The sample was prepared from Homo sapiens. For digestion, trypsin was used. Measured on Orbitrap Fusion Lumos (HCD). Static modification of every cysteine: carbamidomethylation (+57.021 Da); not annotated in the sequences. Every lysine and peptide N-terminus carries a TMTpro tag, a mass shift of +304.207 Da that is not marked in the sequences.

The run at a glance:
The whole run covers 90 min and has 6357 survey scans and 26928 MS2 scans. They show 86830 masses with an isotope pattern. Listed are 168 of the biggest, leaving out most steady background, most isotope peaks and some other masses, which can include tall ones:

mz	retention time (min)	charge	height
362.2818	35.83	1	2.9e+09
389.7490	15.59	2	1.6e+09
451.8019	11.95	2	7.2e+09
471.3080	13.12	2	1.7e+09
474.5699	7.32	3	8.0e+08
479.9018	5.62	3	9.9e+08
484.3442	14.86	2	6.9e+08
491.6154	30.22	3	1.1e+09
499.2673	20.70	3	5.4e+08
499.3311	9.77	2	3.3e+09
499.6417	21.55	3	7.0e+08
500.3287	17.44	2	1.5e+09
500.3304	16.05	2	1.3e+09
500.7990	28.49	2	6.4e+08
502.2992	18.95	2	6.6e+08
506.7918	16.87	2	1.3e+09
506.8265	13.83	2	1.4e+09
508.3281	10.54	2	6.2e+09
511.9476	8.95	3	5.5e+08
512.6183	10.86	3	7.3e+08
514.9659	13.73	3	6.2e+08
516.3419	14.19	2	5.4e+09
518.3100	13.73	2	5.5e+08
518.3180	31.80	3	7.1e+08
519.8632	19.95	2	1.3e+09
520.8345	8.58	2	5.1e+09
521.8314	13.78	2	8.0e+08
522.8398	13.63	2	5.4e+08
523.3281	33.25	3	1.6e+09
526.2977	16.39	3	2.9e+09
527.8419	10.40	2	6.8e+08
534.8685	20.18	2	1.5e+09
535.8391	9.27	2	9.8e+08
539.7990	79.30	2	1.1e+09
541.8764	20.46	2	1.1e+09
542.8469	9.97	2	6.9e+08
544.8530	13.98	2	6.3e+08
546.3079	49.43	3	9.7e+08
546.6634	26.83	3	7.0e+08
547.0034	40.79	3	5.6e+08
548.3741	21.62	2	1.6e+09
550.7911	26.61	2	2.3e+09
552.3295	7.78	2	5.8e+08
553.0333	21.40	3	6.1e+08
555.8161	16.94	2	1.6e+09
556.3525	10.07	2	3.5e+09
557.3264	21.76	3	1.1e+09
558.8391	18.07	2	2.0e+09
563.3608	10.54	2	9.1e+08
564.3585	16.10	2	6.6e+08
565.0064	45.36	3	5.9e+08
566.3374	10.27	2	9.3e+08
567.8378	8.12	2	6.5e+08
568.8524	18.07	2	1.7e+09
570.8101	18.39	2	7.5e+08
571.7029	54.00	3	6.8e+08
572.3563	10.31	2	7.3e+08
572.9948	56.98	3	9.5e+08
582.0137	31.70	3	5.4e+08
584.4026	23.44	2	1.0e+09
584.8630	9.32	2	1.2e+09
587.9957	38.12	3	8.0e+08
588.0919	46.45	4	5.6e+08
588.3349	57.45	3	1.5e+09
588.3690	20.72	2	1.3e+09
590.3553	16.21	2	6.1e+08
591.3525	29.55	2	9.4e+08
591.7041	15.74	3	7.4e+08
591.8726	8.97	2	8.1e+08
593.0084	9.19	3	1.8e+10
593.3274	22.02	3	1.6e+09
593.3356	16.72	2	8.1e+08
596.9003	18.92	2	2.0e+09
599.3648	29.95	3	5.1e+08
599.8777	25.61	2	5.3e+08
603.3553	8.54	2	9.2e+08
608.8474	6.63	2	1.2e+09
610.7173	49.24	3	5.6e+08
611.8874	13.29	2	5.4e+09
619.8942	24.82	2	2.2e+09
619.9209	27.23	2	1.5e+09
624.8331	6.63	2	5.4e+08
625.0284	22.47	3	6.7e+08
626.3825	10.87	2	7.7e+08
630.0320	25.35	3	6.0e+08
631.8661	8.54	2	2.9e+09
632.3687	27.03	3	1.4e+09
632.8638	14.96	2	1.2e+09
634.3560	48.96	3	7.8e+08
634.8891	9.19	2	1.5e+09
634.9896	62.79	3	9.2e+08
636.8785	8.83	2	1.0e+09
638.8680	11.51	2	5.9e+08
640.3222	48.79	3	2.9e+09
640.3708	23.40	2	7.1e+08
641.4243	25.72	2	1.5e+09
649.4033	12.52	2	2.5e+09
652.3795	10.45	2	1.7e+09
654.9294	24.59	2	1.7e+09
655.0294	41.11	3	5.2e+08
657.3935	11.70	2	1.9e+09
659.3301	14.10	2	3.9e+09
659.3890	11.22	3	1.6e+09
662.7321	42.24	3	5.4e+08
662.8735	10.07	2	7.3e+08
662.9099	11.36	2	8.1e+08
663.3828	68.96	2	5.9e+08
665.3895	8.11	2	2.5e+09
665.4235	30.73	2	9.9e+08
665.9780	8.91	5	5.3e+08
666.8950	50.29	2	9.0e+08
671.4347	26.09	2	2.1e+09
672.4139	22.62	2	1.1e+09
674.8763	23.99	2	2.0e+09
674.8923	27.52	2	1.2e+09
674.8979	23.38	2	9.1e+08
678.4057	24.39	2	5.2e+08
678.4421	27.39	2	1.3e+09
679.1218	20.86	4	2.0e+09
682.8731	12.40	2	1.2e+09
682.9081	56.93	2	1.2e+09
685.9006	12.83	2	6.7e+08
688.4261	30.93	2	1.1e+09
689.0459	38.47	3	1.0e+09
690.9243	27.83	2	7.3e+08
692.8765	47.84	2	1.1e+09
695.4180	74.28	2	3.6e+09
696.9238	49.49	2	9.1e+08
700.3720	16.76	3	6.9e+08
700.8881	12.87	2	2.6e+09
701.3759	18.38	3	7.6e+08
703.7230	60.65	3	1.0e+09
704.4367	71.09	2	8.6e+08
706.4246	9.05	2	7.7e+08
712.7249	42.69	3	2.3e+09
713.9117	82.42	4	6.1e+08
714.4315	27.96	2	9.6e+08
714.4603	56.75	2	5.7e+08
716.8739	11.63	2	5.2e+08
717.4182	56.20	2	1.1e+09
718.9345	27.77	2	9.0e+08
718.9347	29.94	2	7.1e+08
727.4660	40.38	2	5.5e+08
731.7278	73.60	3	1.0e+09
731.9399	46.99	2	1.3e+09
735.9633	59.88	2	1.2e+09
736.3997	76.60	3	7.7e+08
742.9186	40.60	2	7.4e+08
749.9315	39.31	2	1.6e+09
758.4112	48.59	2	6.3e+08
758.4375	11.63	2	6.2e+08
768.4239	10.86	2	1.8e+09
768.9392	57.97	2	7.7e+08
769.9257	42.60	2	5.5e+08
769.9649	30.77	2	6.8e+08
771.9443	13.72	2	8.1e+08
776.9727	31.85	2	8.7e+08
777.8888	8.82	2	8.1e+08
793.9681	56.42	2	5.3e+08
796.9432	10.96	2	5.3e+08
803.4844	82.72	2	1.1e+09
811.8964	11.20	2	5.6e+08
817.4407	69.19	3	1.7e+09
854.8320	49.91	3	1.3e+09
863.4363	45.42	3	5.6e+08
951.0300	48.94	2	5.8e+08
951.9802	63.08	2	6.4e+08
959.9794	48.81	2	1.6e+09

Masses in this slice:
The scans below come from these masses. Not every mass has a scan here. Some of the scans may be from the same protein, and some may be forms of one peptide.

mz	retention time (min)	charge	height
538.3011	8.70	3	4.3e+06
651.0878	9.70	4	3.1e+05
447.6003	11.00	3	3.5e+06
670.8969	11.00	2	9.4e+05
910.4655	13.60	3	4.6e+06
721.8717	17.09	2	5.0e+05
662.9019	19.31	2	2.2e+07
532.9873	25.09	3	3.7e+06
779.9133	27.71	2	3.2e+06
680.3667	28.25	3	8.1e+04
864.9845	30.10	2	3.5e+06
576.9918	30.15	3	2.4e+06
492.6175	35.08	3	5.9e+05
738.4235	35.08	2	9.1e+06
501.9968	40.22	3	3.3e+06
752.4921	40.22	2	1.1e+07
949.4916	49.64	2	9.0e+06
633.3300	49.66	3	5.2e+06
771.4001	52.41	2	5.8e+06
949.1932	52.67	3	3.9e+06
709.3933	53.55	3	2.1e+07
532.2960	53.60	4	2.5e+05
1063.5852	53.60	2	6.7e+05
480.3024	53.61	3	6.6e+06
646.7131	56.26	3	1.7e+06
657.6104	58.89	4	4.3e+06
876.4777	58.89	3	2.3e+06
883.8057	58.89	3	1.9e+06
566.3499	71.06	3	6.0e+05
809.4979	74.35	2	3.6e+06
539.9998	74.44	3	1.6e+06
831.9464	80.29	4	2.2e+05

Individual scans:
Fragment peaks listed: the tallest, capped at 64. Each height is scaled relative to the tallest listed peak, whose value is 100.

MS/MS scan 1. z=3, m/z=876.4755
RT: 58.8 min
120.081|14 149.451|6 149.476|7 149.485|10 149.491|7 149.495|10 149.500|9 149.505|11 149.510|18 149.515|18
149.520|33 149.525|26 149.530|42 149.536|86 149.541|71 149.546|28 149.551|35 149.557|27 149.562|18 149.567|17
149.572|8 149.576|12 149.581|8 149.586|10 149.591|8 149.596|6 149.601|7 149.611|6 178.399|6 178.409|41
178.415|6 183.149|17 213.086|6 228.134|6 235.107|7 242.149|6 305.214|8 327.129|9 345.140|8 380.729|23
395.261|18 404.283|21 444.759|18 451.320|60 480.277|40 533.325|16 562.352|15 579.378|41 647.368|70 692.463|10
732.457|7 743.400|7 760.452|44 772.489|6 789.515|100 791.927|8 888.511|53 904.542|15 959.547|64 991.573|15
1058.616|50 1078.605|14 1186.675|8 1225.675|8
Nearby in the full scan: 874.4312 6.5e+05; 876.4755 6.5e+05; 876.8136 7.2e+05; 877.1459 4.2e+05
Best candidate: VENLQAVQTDFSSDPLQK (very high)
Assignments: 451.320 = y1, 579.378 = y2, 692.463 = y3, 789.515 = y4, 395.261 = y4++, 904.542 = y5, 991.573 = y6, 1078.605 = y7, 1225.675 = y8, 404.283 = b1, 533.325 = b2, 647.368 = b3, 760.452 = b4, 888.511 = b5, 959.547 = b6, 1058.616 = b7, 1186.675 = b8, 562.352 = y2-NH3, 772.489 = y4-NH3, 732.457 = a4, 213.086 = internal DP, 228.134 = internal NL, 235.107 = internal FS, 242.149 = internal LQ, 327.129 = internal QTD-H2O, 345.140 = internal QTD, 120.081 = imm. F, 305.214 = tag ion

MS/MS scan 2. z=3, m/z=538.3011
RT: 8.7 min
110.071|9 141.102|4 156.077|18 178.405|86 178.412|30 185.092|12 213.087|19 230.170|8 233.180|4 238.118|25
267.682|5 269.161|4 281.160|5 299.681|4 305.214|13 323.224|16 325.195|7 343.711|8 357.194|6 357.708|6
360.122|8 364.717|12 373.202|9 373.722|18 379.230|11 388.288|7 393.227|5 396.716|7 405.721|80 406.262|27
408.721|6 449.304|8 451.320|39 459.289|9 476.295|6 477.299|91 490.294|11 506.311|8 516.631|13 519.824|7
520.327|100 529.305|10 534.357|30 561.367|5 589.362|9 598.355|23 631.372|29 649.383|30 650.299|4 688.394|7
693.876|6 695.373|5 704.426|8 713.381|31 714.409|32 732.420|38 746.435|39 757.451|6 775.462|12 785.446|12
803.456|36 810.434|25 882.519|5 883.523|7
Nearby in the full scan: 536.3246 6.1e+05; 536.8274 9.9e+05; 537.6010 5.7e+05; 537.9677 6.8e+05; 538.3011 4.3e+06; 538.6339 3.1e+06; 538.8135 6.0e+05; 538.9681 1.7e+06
Best candidate: TAPGTAPDM(ox)K (very high)
Assignments: 451.320 = y1, 598.355 = y2, 299.681 = y2++, 713.381 = y3, 357.194 = y3++, 810.434 = y4, 405.721 = y4++, 406.262 = b1, 477.299 = b2, 631.372 = b4, 732.420 = b5, 803.456 = b6, 534.357 = y2-CH4SO, 267.682 = y2-CH4SO++, 649.383 = y3-CH4SO, 695.373 = y3-H2O, 325.195 = y3-CH4SO++, 746.435 = y4-CH4SO, 373.722 = y4-CH4SO++, 396.716 = y4-H2O++, 459.289 = b2-H2O, 714.409 = b5-H2O, 785.446 = b6-H2O, 449.304 = a2, 704.426 = a5, 775.462 = a6, 185.092 = internal PD-CO, 213.087 = internal PD, 360.122 = internal PDM(ox), 305.214 = tag ion

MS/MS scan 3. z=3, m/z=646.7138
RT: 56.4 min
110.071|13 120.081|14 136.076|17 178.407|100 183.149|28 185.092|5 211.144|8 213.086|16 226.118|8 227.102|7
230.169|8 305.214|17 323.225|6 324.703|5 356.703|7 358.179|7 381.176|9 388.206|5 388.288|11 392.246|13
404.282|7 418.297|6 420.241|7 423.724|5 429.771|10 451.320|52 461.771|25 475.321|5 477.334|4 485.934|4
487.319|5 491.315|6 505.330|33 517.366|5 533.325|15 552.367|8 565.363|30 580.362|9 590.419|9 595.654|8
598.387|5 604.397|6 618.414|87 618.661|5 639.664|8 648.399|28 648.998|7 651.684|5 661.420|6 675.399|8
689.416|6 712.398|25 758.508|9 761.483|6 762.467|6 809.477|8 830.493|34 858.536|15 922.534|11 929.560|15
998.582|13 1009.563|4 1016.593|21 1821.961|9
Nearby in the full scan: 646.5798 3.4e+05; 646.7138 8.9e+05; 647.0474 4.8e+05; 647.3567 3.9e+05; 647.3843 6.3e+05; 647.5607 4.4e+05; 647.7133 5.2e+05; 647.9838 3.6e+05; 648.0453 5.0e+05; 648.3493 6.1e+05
Best candidate: SLLPDVSPIM(ox)NK (very high)
Assignments: 451.320 = y1, 565.363 = y2, 712.398 = y3, 356.703 = y3++, 922.534 = y5, 461.771 = y5++, 1009.563 = y6, 392.246 = b1, 505.330 = b2, 618.414 = b3, 830.493 = b5, 929.560 = b6, 1016.593 = b7, 648.399 = y3-CH4SO, 324.703 = y3-CH4SO++, 761.483 = y4-CH4SO, 858.536 = y5-CH4SO, 429.771 = y5-CH4SO++, 487.319 = b2-H2O, 998.582 = b7-H2O, 477.334 = a2, 590.419 = a3, 183.149 = internal LP-CO, 185.092 = internal SP, 211.144 = internal LP, 213.086 = internal PD, 358.179 = internal PIM(ox), 305.214 = tag ion

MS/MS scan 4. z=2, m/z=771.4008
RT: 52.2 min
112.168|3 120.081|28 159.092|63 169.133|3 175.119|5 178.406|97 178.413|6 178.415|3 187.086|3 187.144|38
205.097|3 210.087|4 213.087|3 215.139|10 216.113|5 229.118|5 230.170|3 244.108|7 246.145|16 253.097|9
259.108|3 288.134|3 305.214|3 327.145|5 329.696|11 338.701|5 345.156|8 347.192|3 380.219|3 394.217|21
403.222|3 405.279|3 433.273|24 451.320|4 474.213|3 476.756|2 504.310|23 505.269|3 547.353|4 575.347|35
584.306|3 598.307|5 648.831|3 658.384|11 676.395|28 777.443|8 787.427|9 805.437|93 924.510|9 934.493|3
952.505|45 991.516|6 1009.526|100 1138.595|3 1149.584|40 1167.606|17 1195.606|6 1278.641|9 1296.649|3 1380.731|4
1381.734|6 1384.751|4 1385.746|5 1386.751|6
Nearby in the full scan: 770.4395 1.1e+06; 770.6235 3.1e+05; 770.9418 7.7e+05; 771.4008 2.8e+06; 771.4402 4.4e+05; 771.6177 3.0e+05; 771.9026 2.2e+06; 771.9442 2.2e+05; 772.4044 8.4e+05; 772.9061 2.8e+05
Best candidate: QAATEFGWTLN (very high)
Assignments: 246.145 = y2, 347.192 = y3, 433.273 = b1, 504.310 = b2, 575.347 = b3, 676.395 = b4, 805.437 = b5, 952.505 = b6, 1009.526 = b7, 1195.606 = b8, 1296.649 = b9, 229.118 = y2-NH3, 658.384 = b4-H2O, 787.427 = b5-H2O, 934.493 = b6-H2O, 991.516 = b7-H2O, 1278.641 = b9-H2O, 405.279 = a1, 547.353 = a3, 777.443 = a5, 924.510 = a6, 1167.606 = a8, 187.144 = internal TL-CO, 205.097 = internal FG, 215.139 = internal TL, 216.113 = internal GW-CO, 244.108 = internal GW, 288.134 = internal WT, 327.145 = internal GWT-H2O, 345.156 = internal GWT, 120.081 = imm. F, 159.092 = imm. W, 305.214 = tag ion

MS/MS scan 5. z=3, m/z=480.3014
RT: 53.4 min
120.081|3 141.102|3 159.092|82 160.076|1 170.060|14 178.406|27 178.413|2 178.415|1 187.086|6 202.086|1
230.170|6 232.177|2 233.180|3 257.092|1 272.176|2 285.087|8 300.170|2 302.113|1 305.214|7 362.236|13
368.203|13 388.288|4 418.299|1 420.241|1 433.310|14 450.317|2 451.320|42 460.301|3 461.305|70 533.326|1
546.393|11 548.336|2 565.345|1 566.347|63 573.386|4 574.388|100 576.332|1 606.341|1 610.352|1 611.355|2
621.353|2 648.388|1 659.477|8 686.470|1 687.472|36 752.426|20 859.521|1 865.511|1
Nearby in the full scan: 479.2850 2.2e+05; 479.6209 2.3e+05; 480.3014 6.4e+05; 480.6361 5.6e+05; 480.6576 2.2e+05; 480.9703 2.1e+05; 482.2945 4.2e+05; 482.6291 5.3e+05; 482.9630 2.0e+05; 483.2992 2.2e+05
Best candidate: GVLLWDK (very high)
Assignments: 451.320 = y1, 566.347 = y2, 752.426 = y3, 865.511 = y4, 362.236 = b1, 461.305 = b2, 574.388 = b3, 687.472 = b4, 548.336 = y2-H2O, 368.203 = y3-NH3++, 433.310 = a2, 546.393 = a3, 659.477 = a4, 272.176 = internal LW-CO, 300.170 = internal LW, 302.113 = internal WD, 159.092 = imm. W, 305.214 = tag ion

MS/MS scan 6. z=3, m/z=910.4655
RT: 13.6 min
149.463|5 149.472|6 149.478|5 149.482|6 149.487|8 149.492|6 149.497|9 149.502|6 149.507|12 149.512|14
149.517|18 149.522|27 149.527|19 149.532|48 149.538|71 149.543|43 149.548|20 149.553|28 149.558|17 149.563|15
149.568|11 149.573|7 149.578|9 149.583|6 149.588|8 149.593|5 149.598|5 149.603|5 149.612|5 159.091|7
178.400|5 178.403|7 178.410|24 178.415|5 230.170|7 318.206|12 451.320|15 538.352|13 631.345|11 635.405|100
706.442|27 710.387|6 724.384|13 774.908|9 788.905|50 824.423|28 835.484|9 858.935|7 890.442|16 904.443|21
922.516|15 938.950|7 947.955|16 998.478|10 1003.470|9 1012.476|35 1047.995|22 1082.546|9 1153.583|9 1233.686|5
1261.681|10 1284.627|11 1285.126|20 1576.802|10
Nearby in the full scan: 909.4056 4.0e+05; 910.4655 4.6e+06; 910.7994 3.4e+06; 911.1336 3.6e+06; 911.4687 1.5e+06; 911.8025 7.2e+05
Best candidate: AGVRPSSSGSAWEACSEAPSK (very high)
Assignments: 451.320 = y1, 538.352 = y2, 635.405 = y3, 318.206 = y3++, 706.442 = y4, 835.484 = y5, 922.516 = y6, 1082.546 = y7, 1153.583 = y8, 1261.681 = b11, 631.345 = b11++, 724.384 = b12++, 1576.802 = b13, 788.905 = b13++, 824.423 = b14++, 904.443 = b15++, 947.955 = b16++, 1012.476 = b17++, 1047.995 = b18++, 938.950 = b16-H2O++, 1003.470 = b17-H2O++, 1233.686 = a11, 159.091 = imm. W

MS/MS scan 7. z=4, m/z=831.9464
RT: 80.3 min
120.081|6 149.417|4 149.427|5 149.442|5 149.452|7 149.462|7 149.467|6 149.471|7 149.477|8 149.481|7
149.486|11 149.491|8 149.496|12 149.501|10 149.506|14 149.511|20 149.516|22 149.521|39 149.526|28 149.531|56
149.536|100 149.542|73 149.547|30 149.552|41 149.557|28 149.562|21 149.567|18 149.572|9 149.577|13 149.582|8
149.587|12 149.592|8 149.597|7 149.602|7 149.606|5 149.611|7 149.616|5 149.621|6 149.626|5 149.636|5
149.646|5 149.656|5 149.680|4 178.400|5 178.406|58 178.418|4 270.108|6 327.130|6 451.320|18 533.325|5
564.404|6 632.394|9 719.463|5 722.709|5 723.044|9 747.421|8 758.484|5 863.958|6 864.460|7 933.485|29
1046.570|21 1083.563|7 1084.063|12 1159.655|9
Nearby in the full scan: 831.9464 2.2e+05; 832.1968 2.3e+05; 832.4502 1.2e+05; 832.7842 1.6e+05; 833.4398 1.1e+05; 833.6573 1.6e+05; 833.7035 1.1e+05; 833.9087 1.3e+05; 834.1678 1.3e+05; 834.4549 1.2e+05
Best candidate: EVVDEGLIPGDGLGAAGLDSSFYGHLK (high)
Assignments: 451.320 = y1, 564.404 = y2, 758.484 = y4, 863.958 = y14++, 1083.563 = y19++, 722.709 = y19+++, 533.325 = b2, 632.394 = b3, 747.421 = b4, 933.485 = b6, 1046.570 = b7, 1159.655 = b8, 120.081 = imm. F, 723.044 = y19+++ iso1, 864.460 = y14++ iso1, 1084.063 = y19++ iso1

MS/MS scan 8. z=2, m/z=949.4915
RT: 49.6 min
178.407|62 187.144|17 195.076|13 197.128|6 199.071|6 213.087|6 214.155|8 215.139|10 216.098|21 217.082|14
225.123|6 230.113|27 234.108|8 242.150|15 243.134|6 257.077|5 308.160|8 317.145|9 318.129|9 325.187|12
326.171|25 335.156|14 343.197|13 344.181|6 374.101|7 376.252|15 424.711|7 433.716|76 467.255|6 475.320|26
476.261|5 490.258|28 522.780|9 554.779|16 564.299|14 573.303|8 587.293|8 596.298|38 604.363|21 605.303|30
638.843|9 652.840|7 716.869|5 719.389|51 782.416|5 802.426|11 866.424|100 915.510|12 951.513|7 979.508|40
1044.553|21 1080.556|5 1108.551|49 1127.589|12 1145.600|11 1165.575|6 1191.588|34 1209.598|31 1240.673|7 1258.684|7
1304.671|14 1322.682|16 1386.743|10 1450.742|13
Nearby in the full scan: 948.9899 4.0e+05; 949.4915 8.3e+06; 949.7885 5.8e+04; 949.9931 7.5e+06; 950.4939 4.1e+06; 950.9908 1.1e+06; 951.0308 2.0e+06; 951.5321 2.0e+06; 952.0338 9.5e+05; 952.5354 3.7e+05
Best candidate: AVEDM(ox)LETLQITQS (very high)
Assignments: 234.108 = y2, 335.156 = y3, 376.252 = b1, 475.320 = b2, 604.363 = b3, 719.389 = b4, 866.424 = b5, 979.508 = b6, 1108.551 = b7, 1209.598 = b8, 1322.682 = b9, 1450.742 = b10, 216.098 = y2-H2O, 217.082 = y2-NH3, 317.145 = y3-H2O, 318.129 = y3-NH3, 802.426 = b5-CH4SO, 915.510 = b6-CH4SO, 1044.553 = b7-CH4SO, 1145.600 = b8-CH4SO, 1191.588 = b8-H2O, 1258.684 = b9-CH4SO, 1304.671 = b9-H2O, 1386.743 = b10-CH4SO, 951.513 = a6, 1080.556 = a7, 187.144 = internal TL-CO, 197.128 = internal TL-H2O, 214.155 = internal LQ-CO, 215.139 = internal TL, 225.123 = internal LE-H2O, 230.113 = internal TQ, 242.150 = internal LQ, 243.134 = internal LE, 325.187 = internal TLQ-H2O, 326.171 = internal LET-H2O, 343.197 = internal TLQ, 344.181 = internal LET

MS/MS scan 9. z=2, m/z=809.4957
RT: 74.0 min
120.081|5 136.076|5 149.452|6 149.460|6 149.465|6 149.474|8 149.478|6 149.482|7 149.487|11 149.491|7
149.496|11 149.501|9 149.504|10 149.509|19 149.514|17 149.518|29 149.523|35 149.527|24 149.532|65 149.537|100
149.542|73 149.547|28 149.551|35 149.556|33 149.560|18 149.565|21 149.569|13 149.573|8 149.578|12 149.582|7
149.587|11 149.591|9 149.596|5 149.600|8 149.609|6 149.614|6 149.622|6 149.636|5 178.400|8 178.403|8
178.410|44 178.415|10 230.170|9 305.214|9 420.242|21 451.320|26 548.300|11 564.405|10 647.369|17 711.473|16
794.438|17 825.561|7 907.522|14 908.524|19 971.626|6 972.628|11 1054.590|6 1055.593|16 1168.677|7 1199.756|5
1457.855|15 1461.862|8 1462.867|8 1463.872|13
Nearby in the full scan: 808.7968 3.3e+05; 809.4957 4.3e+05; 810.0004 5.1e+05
Best candidate: DQVFIFLK (high)
Assignments: 451.320 = y1, 564.405 = y2, 711.473 = y3, 971.626 = y5, 420.242 = b1, 548.300 = b2, 647.369 = b3, 794.438 = b4, 907.522 = b5, 1054.590 = b6, 120.081 = imm. F, 305.214 = tag ion

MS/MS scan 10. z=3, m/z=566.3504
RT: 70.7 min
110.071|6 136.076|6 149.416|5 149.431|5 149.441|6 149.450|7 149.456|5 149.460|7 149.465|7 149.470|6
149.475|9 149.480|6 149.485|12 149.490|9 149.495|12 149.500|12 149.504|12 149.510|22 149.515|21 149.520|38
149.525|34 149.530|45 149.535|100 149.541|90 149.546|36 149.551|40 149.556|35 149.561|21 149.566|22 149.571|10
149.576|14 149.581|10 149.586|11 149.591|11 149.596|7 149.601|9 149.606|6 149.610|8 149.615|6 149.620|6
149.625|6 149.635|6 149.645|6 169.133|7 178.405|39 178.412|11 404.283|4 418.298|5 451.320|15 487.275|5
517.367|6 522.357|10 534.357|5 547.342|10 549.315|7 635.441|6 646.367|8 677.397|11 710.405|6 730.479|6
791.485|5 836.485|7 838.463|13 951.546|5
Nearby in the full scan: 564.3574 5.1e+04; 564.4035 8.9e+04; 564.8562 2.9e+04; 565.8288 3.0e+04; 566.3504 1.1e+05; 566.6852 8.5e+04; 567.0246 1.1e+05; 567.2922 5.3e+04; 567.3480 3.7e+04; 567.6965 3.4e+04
Best candidate: VLCILPVM(ox)K (low); or RSRSGDVLAK (very low)
The fragments do not clearly separate these candidates.
Assignments, assuming the first: 451.320 = y1, 404.283 = b1, 517.367 = b2, 677.397 = b3, 534.357 = y2-CH4SO, 730.479 = y4-CH4SO
Apparently also in the isolation window: LEYQLLLAK (3+, m/z 567.03): 522.357 = y2, 547.342 = b2, 635.441 = y3, 710.405 = b3, 838.463 = b4, 951.546 = b5

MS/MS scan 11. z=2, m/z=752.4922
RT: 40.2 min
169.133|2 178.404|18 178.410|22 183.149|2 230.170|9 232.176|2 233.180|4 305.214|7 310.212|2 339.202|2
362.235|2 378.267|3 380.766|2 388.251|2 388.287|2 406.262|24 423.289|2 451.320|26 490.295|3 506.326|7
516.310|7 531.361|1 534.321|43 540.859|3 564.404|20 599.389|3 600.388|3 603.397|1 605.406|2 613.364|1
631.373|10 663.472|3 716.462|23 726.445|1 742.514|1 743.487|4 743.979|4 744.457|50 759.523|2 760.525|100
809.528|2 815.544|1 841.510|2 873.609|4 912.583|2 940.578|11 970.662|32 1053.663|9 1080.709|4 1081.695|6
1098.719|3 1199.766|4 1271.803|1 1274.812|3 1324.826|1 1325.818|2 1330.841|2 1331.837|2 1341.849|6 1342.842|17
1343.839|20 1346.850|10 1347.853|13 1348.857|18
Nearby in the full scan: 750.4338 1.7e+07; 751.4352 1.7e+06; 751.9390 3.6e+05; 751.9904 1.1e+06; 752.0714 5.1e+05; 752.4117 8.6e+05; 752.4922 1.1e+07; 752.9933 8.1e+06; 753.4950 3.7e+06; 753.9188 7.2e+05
Best candidate: TQPIPVLK (very high)
Assignments: 451.320 = y1, 564.404 = y2, 663.472 = y3, 760.525 = y4, 380.766 = y4++, 873.609 = y5, 970.662 = y6, 1098.719 = y7, 406.262 = b1, 534.321 = b2, 631.373 = b3, 744.457 = b4, 841.510 = b5, 940.578 = b6, 1053.663 = b7, 742.514 = y4-H2O, 1081.695 = y7-NH3, 516.310 = b2-H2O, 613.364 = b3-H2O, 726.445 = b4-H2O, 378.267 = a1, 506.326 = a2, 716.462 = a4, 912.583 = a6, 743.487 = prec-H2O++, 743.979 = prec-NH3++, 310.212 = internal IPV, 339.202 = internal QPI, 305.214 = tag ion

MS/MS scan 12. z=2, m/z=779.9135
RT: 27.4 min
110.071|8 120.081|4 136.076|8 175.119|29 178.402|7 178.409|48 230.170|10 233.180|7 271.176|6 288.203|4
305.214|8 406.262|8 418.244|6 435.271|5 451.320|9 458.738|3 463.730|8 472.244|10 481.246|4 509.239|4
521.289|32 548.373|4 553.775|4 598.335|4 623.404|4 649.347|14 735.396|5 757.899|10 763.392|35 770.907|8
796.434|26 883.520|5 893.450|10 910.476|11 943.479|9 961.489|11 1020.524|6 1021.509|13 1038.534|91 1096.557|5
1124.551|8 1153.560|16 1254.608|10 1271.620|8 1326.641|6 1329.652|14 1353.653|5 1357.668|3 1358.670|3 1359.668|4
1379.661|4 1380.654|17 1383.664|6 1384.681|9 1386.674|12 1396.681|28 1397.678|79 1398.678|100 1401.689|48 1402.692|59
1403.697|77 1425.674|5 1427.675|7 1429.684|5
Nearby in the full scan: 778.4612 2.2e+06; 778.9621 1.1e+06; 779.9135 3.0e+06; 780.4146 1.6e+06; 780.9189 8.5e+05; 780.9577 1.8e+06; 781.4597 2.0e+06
Best candidate: TDQNPTYFLR (very high)
Assignments: 175.119 = y1, 288.203 = y2, 435.271 = y3, 598.335 = y4, 796.434 = y6, 910.476 = y7, 1038.534 = y8, 1153.560 = y9, 406.262 = b1, 521.289 = b2, 649.347 = b3, 763.392 = b4, 961.489 = b6, 1124.551 = b7, 1271.620 = b8, 271.176 = y2-NH3, 418.244 = y3-NH3, 893.450 = y7-NH3, 1020.524 = y8-H2O, 1021.509 = y8-NH3, 943.479 = b6-H2O, 735.396 = a4, 1096.557 = a7, 770.907 = prec-H2O++, 509.239 = internal PTYF, 120.081 = imm. F, 136.076 = imm. Y, 305.214 = tag ion

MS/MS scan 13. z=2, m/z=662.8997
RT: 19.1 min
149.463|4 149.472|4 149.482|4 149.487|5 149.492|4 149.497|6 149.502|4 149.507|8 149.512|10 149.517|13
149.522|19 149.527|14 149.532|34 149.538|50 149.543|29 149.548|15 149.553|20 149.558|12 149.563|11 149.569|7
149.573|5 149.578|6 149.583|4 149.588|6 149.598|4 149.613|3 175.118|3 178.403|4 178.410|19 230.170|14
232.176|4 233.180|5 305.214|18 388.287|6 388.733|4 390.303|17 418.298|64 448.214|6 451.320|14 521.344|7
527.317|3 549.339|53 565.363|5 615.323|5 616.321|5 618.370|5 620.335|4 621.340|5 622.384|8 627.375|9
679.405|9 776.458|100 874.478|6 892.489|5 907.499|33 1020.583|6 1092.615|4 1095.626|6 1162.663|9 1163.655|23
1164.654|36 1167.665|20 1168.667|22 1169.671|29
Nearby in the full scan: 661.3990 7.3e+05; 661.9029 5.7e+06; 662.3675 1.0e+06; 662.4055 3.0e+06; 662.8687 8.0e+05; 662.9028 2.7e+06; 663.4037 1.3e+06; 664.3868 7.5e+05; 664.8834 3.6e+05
Best candidate: LMPGGNK (very high)
Assignments: 451.320 = y1, 565.363 = y2, 622.384 = y3, 679.405 = y4, 776.458 = y5, 388.733 = y5++, 907.499 = y6, 418.298 = b1, 549.339 = b2, 874.478 = b6, 390.303 = a1, 521.344 = a2, 305.214 = tag ion

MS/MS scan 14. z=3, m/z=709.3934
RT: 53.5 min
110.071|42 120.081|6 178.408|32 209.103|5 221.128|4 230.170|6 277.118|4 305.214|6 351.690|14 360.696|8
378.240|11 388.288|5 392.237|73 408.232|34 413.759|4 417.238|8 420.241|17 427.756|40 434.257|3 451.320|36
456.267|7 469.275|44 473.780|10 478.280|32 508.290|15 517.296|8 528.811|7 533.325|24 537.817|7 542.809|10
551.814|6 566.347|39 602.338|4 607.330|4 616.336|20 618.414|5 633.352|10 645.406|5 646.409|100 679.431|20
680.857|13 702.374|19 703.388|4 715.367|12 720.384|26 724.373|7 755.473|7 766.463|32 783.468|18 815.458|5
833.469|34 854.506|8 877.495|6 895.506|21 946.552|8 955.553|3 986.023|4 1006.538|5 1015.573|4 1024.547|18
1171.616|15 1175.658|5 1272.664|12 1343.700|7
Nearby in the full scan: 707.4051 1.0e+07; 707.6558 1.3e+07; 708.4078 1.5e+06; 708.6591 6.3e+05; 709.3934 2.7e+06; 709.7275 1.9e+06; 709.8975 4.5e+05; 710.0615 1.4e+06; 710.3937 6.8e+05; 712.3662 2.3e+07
Best candidate: DILHATFEESLDK (very high)
Assignments: 451.320 = y1, 566.347 = y2, 679.431 = y3, 766.463 = y4, 895.506 = y5, 1024.547 = y6, 1171.616 = y7, 1272.664 = y8, 1343.700 = y9, 420.241 = b1, 533.325 = b2, 646.409 = b3, 783.468 = b4, 392.237 = b4++, 854.506 = b5, 427.756 = b5++, 955.553 = b6, 478.280 = b6++, 551.814 = b7++, 616.336 = b8++, 680.857 = b9++, 724.373 = b10++, 877.495 = y5-H2O, 1006.538 = y6-H2O, 469.275 = b6-H2O++, 542.809 = b7-H2O++, 607.330 = b8-H2O++, 715.367 = b10-H2O++, 618.414 = a3, 755.473 = a4, 703.388 = prec-H2O+++, 209.103 = internal HA, 277.118 = internal FE, 110.071 = imm. H, 120.081 = imm. F, 305.214 = tag ion

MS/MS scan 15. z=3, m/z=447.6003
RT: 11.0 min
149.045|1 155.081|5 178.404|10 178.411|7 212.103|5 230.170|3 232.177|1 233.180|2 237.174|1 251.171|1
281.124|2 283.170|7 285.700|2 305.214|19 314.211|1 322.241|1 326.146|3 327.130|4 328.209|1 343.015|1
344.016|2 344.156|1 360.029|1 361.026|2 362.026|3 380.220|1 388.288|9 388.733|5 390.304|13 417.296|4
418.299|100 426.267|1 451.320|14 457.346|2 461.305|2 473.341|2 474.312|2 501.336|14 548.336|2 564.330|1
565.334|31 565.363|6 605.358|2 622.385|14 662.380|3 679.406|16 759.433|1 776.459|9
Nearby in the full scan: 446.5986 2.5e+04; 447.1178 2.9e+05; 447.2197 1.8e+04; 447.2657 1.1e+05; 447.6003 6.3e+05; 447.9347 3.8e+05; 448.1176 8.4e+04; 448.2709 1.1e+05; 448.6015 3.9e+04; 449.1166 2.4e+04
Compared with scan 13, this peptide measures about 15.99 Da heavier. Recurring here: that scan's b1, y1, y2, y3, y4, y5 and y5++. Shifted by that mass: that scan's b2 to 565.334.
Best candidate: LM(ox)PGGNK (very high)
Assignments: 451.320 = y1, 565.363 = y2, 622.385 = y3, 679.406 = y4, 776.459 = y5, 388.733 = y5++, 418.299 = b1, 565.334 = b2, 548.336 = y2-NH3, 605.358 = y3-NH3, 759.433 = y5-NH3, 380.220 = y5-NH3++, 501.336 = b2-CH4SO, 390.304 = a1, 426.267 = prec-CH4SO+++, 155.081 = internal PG, 212.103 = internal PGG, 326.146 = internal PGGN, 305.214 = tag ion

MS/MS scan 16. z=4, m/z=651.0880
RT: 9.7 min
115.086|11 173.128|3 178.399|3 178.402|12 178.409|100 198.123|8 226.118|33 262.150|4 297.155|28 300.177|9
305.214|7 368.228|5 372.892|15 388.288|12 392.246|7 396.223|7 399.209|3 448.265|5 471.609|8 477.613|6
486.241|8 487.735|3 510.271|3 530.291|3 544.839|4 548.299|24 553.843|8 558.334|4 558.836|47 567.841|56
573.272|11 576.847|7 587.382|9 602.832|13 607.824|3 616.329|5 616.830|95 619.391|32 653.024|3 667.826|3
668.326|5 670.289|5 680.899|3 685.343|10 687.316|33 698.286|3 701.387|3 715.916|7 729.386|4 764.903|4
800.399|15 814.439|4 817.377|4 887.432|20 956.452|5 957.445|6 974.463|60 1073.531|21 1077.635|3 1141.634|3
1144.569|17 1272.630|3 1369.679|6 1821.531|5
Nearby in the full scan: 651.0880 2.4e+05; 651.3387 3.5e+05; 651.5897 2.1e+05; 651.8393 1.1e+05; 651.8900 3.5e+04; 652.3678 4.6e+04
Best candidate: SSS(ph)PGKPQAVSSLNSSHSR (moderate); or SS(ph)SPGKPQAVSSLNSSHSR (very low)
The doubt is over which residue is modified.
Assignments, assuming the first: 262.150 = y2, 399.209 = y3, 486.241 = y4, 573.272 = y5, 687.316 = y6, 800.399 = y7, 887.432 = y8, 974.463 = y9, 487.735 = y9++, 1073.531 = y10, 1144.569 = y11, 1272.630 = y12, 1369.679 = y13, 685.343 = y13++, 392.246 = b1, 616.830 = b6++, 729.386 = b8++, 764.903 = b9++, 814.439 = b10++, 670.289 = y6-NH3, 956.452 = y9-H2O, 957.445 = y9-NH3, 548.299 = b3-H3PO4, 567.841 = b6-H3PO4++, 607.824 = b6-H2O++, 715.916 = b9-H3PO4++, 198.123 = internal PQ-CO, 226.118 = internal PQ, 297.155 = internal PQA, 396.223 = internal PQAV, 587.382 = internal PGK, 305.214 = tag ion

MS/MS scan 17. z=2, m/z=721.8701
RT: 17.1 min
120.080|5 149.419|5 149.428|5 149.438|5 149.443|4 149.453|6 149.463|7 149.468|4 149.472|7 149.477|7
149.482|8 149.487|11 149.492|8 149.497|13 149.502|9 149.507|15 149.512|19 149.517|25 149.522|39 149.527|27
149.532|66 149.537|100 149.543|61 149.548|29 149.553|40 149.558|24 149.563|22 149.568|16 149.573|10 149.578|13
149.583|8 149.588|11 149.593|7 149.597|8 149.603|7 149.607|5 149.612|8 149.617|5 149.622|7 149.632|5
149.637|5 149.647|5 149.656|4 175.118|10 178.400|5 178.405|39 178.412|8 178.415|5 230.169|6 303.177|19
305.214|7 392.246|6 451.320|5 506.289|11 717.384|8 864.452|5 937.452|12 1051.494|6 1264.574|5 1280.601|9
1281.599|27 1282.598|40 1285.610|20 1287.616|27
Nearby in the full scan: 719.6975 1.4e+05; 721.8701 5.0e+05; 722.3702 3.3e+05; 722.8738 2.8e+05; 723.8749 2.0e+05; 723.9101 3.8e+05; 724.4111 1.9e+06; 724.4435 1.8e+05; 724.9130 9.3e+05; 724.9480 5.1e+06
Best candidate: SNPNFFEQR (high)
Assignments: 175.118 = y1, 303.177 = y2, 937.452 = y7, 1051.494 = y8, 392.246 = b1, 506.289 = b2, 717.384 = b4, 864.452 = b5, 120.080 = imm. F, 305.214 = tag ion

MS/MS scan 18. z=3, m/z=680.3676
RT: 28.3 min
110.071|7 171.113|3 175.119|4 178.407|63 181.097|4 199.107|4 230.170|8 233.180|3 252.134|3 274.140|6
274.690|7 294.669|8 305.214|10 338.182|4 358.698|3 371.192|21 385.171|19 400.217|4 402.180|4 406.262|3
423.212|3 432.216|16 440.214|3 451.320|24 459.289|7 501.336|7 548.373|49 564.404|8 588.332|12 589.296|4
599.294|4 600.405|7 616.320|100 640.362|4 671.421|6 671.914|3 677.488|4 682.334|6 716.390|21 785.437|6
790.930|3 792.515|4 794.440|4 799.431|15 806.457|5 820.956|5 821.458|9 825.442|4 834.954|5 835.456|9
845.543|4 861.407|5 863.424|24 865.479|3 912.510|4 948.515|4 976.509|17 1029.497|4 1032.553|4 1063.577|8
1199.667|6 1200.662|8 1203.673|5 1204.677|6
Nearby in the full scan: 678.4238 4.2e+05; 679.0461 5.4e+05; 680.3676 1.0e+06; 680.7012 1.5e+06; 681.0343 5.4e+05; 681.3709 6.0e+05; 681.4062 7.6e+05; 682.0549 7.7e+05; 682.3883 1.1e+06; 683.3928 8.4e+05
Best candidate: PGEQM(ox)IPTADMPK (very high)
Assignments: 451.320 = y1, 548.373 = y2, 274.690 = y2++, 794.440 = y4, 865.479 = y5, 1063.577 = y7, 459.289 = b2, 588.332 = b3, 716.390 = b4, 863.424 = b5, 976.509 = b6, 948.515 = y6-H2O, 799.431 = b5-CH4SO, 912.510 = b6-CH4SO, 385.171 = internal PTAD, 305.214 = tag ion

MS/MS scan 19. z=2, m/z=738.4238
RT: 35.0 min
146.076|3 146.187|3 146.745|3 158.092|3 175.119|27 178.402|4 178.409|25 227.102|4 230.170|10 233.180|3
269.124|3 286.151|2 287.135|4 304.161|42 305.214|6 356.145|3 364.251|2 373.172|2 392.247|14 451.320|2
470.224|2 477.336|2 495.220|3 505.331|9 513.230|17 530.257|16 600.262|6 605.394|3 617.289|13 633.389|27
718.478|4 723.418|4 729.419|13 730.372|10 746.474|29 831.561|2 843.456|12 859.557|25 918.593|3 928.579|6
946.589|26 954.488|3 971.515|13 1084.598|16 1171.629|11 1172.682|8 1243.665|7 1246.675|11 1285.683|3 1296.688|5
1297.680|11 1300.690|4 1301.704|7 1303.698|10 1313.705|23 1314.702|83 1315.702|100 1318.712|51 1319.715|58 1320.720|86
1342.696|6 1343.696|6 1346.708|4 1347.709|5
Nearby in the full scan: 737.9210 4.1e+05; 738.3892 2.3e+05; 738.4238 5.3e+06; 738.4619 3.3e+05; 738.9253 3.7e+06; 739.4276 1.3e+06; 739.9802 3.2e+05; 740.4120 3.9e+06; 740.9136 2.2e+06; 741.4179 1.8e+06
Best candidate: SLQLLSPEER (very high)
Assignments: 175.119 = y1, 304.161 = y2, 530.257 = y4, 617.289 = y5, 730.372 = y6, 843.456 = y7, 971.515 = y8, 1084.598 = y9, 392.247 = b1, 505.331 = b2, 633.389 = b3, 746.474 = b4, 859.557 = b5, 946.589 = b6, 1172.682 = b8, 158.092 = y1-NH3, 286.151 = y2-H2O, 287.135 = y2-NH3, 513.230 = y4-NH3, 600.262 = y5-NH3, 954.488 = y8-NH3, 928.579 = b6-H2O, 364.251 = a1, 477.336 = a2, 605.394 = a3, 718.478 = a4, 831.561 = a5, 918.593 = a6, 729.419 = prec-H2O++, 356.145 = internal PEE, 305.214 = tag ion

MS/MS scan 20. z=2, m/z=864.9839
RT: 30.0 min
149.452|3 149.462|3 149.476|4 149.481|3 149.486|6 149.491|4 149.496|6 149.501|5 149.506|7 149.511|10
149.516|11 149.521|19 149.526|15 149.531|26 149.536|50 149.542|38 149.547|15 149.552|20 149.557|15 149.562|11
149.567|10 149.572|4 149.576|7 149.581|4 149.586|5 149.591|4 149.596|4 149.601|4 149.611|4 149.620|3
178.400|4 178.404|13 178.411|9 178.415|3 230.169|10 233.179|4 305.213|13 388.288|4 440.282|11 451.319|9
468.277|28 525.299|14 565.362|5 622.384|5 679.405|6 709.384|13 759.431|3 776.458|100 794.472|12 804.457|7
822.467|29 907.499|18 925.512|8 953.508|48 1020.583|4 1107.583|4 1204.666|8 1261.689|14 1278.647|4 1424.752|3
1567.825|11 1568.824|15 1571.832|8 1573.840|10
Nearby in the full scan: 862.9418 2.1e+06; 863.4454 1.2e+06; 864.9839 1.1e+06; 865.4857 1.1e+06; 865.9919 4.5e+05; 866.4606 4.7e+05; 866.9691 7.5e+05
Against scan 13, this peptide measures about 404.17 Da heavier. Shared peaks include scan 13's y1, y2, y3, y4, y5 and y6. Moved by the same mass: that scan's b1 to 822.467 (b5 here), b2 to 953.508 (b6 here), b6 to 1278.647 (b10 here).
Best candidate: YGPSLMPGGNK (very high)
Assignments: 451.319 = y1, 565.362 = y2, 622.384 = y3, 679.405 = y4, 776.458 = y5, 907.499 = y6, 1020.583 = y7, 1204.666 = y9, 1261.689 = y10, 468.277 = b1, 525.299 = b2, 709.384 = b4, 822.467 = b5, 953.508 = b6, 1107.583 = b8, 1278.647 = b10, 759.431 = y5-NH3, 804.457 = b5-H2O, 440.282 = a1, 794.472 = a5, 925.512 = a6, 305.213 = tag ion

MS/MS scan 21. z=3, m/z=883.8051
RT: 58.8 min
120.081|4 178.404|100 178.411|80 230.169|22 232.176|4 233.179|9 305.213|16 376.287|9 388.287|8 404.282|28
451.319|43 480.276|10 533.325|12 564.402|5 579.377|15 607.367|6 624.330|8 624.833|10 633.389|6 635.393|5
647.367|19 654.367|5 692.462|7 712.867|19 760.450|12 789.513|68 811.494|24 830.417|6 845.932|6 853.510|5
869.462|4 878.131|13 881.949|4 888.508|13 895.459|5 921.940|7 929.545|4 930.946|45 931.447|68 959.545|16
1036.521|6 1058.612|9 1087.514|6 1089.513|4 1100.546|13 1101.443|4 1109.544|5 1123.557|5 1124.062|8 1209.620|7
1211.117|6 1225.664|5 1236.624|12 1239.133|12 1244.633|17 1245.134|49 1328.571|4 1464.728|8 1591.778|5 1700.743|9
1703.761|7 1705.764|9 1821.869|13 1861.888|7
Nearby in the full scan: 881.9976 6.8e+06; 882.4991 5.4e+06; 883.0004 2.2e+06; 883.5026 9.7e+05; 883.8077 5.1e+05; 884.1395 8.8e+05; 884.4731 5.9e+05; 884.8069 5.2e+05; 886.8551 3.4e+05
Relative to scan 1, this peptide measures about 21.99 Da heavier. Recurring here: that scan's b5, b6, b7, y1, y2, y3, y4 and y8.
Best candidate: VENLQAVQTDFSSDPLQK plus a sodium ion in place of a proton (+21.982 Da), site not determined (high)
Assignments: 451.319 = y1, 579.377 = y2, 692.462 = y3, 789.513 = y4, 1225.664 = y8, 1591.778 = y11, 845.932 = y12++, 1123.557 = y17++, 404.282 = b1, 533.325 = b2, 647.367 = b3, 760.450 = b4, 888.508 = b5, 959.545 = b6, 1058.612 = b7, 376.287 = a1, 878.131 = prec-NH3+++, 120.081 = imm. F, 305.213 = tag ion, 1124.062 = y17++ iso1

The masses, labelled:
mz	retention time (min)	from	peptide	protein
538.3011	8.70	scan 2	TAPGTAPDM(ox)K	NT5DC3
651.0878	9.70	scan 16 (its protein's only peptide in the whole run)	SSS(ph)PGKPQAVSSLNSSHSR (site uncertain)	AFF4 (rests on one peptide)
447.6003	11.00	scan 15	LM(ox)PGGNK	PGD
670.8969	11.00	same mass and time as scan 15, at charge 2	LM(ox)PGGNK	PGD
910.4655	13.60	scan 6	AGVRPSSSGSAWEACSEAPSK	GTF3C1
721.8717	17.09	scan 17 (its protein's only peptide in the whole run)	SNPNFFEQR	AFF4 (rests on one peptide)
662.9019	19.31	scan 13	LMPGGNK	PGD
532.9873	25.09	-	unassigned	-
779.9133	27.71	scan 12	TDQNPTYFLR	NT5DC3
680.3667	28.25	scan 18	PGEQM(ox)IPTADMPK	RSBN1
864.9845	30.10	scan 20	YGPSLMPGGNK	PGD
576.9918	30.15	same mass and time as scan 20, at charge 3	YGPSLMPGGNK	PGD
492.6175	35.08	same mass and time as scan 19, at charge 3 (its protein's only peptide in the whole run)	SLQLLSPEER	MOCS3 (rests on one peptide)
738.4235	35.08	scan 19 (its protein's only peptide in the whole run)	SLQLLSPEER	MOCS3 (rests on one peptide)
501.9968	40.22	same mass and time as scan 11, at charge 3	TQPIPVLK	RSBN1
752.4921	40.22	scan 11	TQPIPVLK	RSBN1
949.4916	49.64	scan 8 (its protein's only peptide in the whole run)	AVEDM(ox)LETLQITQS	EMC2 (rests on one peptide)
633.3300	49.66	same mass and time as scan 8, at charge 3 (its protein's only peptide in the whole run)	AVEDM(ox)LETLQITQS	EMC2 (rests on one peptide)
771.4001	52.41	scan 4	QAATEFGWTLN	PGD
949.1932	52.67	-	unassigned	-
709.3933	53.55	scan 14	DILHATFEESLDK	GTF3C1
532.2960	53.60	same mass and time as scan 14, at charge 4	DILHATFEESLDK	GTF3C1
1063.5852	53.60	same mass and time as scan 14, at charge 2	DILHATFEESLDK	GTF3C1
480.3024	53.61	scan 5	GVLLWDK	NT5DC3
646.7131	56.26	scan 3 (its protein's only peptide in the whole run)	SLLPDVSPIM(ox)NK	ST8SIA3 (rests on one peptide)
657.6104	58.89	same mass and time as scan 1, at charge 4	VENLQAVQTDFSSDPLQK	PREB
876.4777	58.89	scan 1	VENLQAVQTDFSSDPLQK	PREB
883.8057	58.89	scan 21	VENLQAVQTDFSSDPLQK and a sodium ion in place of a proton (+21.982 Da), position not fixed by the fragments	PREB
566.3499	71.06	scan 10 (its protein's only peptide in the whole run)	VLCILPVM(ox)K (uncertain)	THAP12, if the peptide is right (rests on one peptide)
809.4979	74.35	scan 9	DQVFIFLK	GTF3C1
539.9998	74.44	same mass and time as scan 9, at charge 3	DQVFIFLK	GTF3C1
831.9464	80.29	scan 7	EVVDEGLIPGDGLGAAGLDSSFYGHLK	GTF3C1

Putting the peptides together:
- Scans 2, 5 and 12: 3 peptides of 5'-nucleotidase domain-containing protein 3 (NT5DC3, Q86UY8). These scans cover residues 45-54, 349-355 and 482-491 of its 548 residues.
- Scans 4, 13, 15 and 20: 3 peptides of 6-phosphogluconate dehydrogenase, decarboxylating (PGD, P52209). These scans cover residues 137-147 and 344-354 of its 483 residues.
- Scans 6, 7, 9 and 14: 4 peptides of General transcription factor 3C polypeptide 1 (GTF3C1, Q12789). These scans cover residues 839-859, 990-997, 1102-1128 and 1299-1311 of its 2109 residues.
- Scans 11 and 18: 2 peptides of Lysine-specific demethylase 9 (RSBN1, Q5VWQ0). These scans cover residues 534-546 and 774-781 of its 802 residues.
- Scans 16 and 17: 2 peptides of AF4/FMR2 family member 4 (AFF4, Q9UHB7). These scans cover residues 90-98 and 178-196 of its 1163 residues.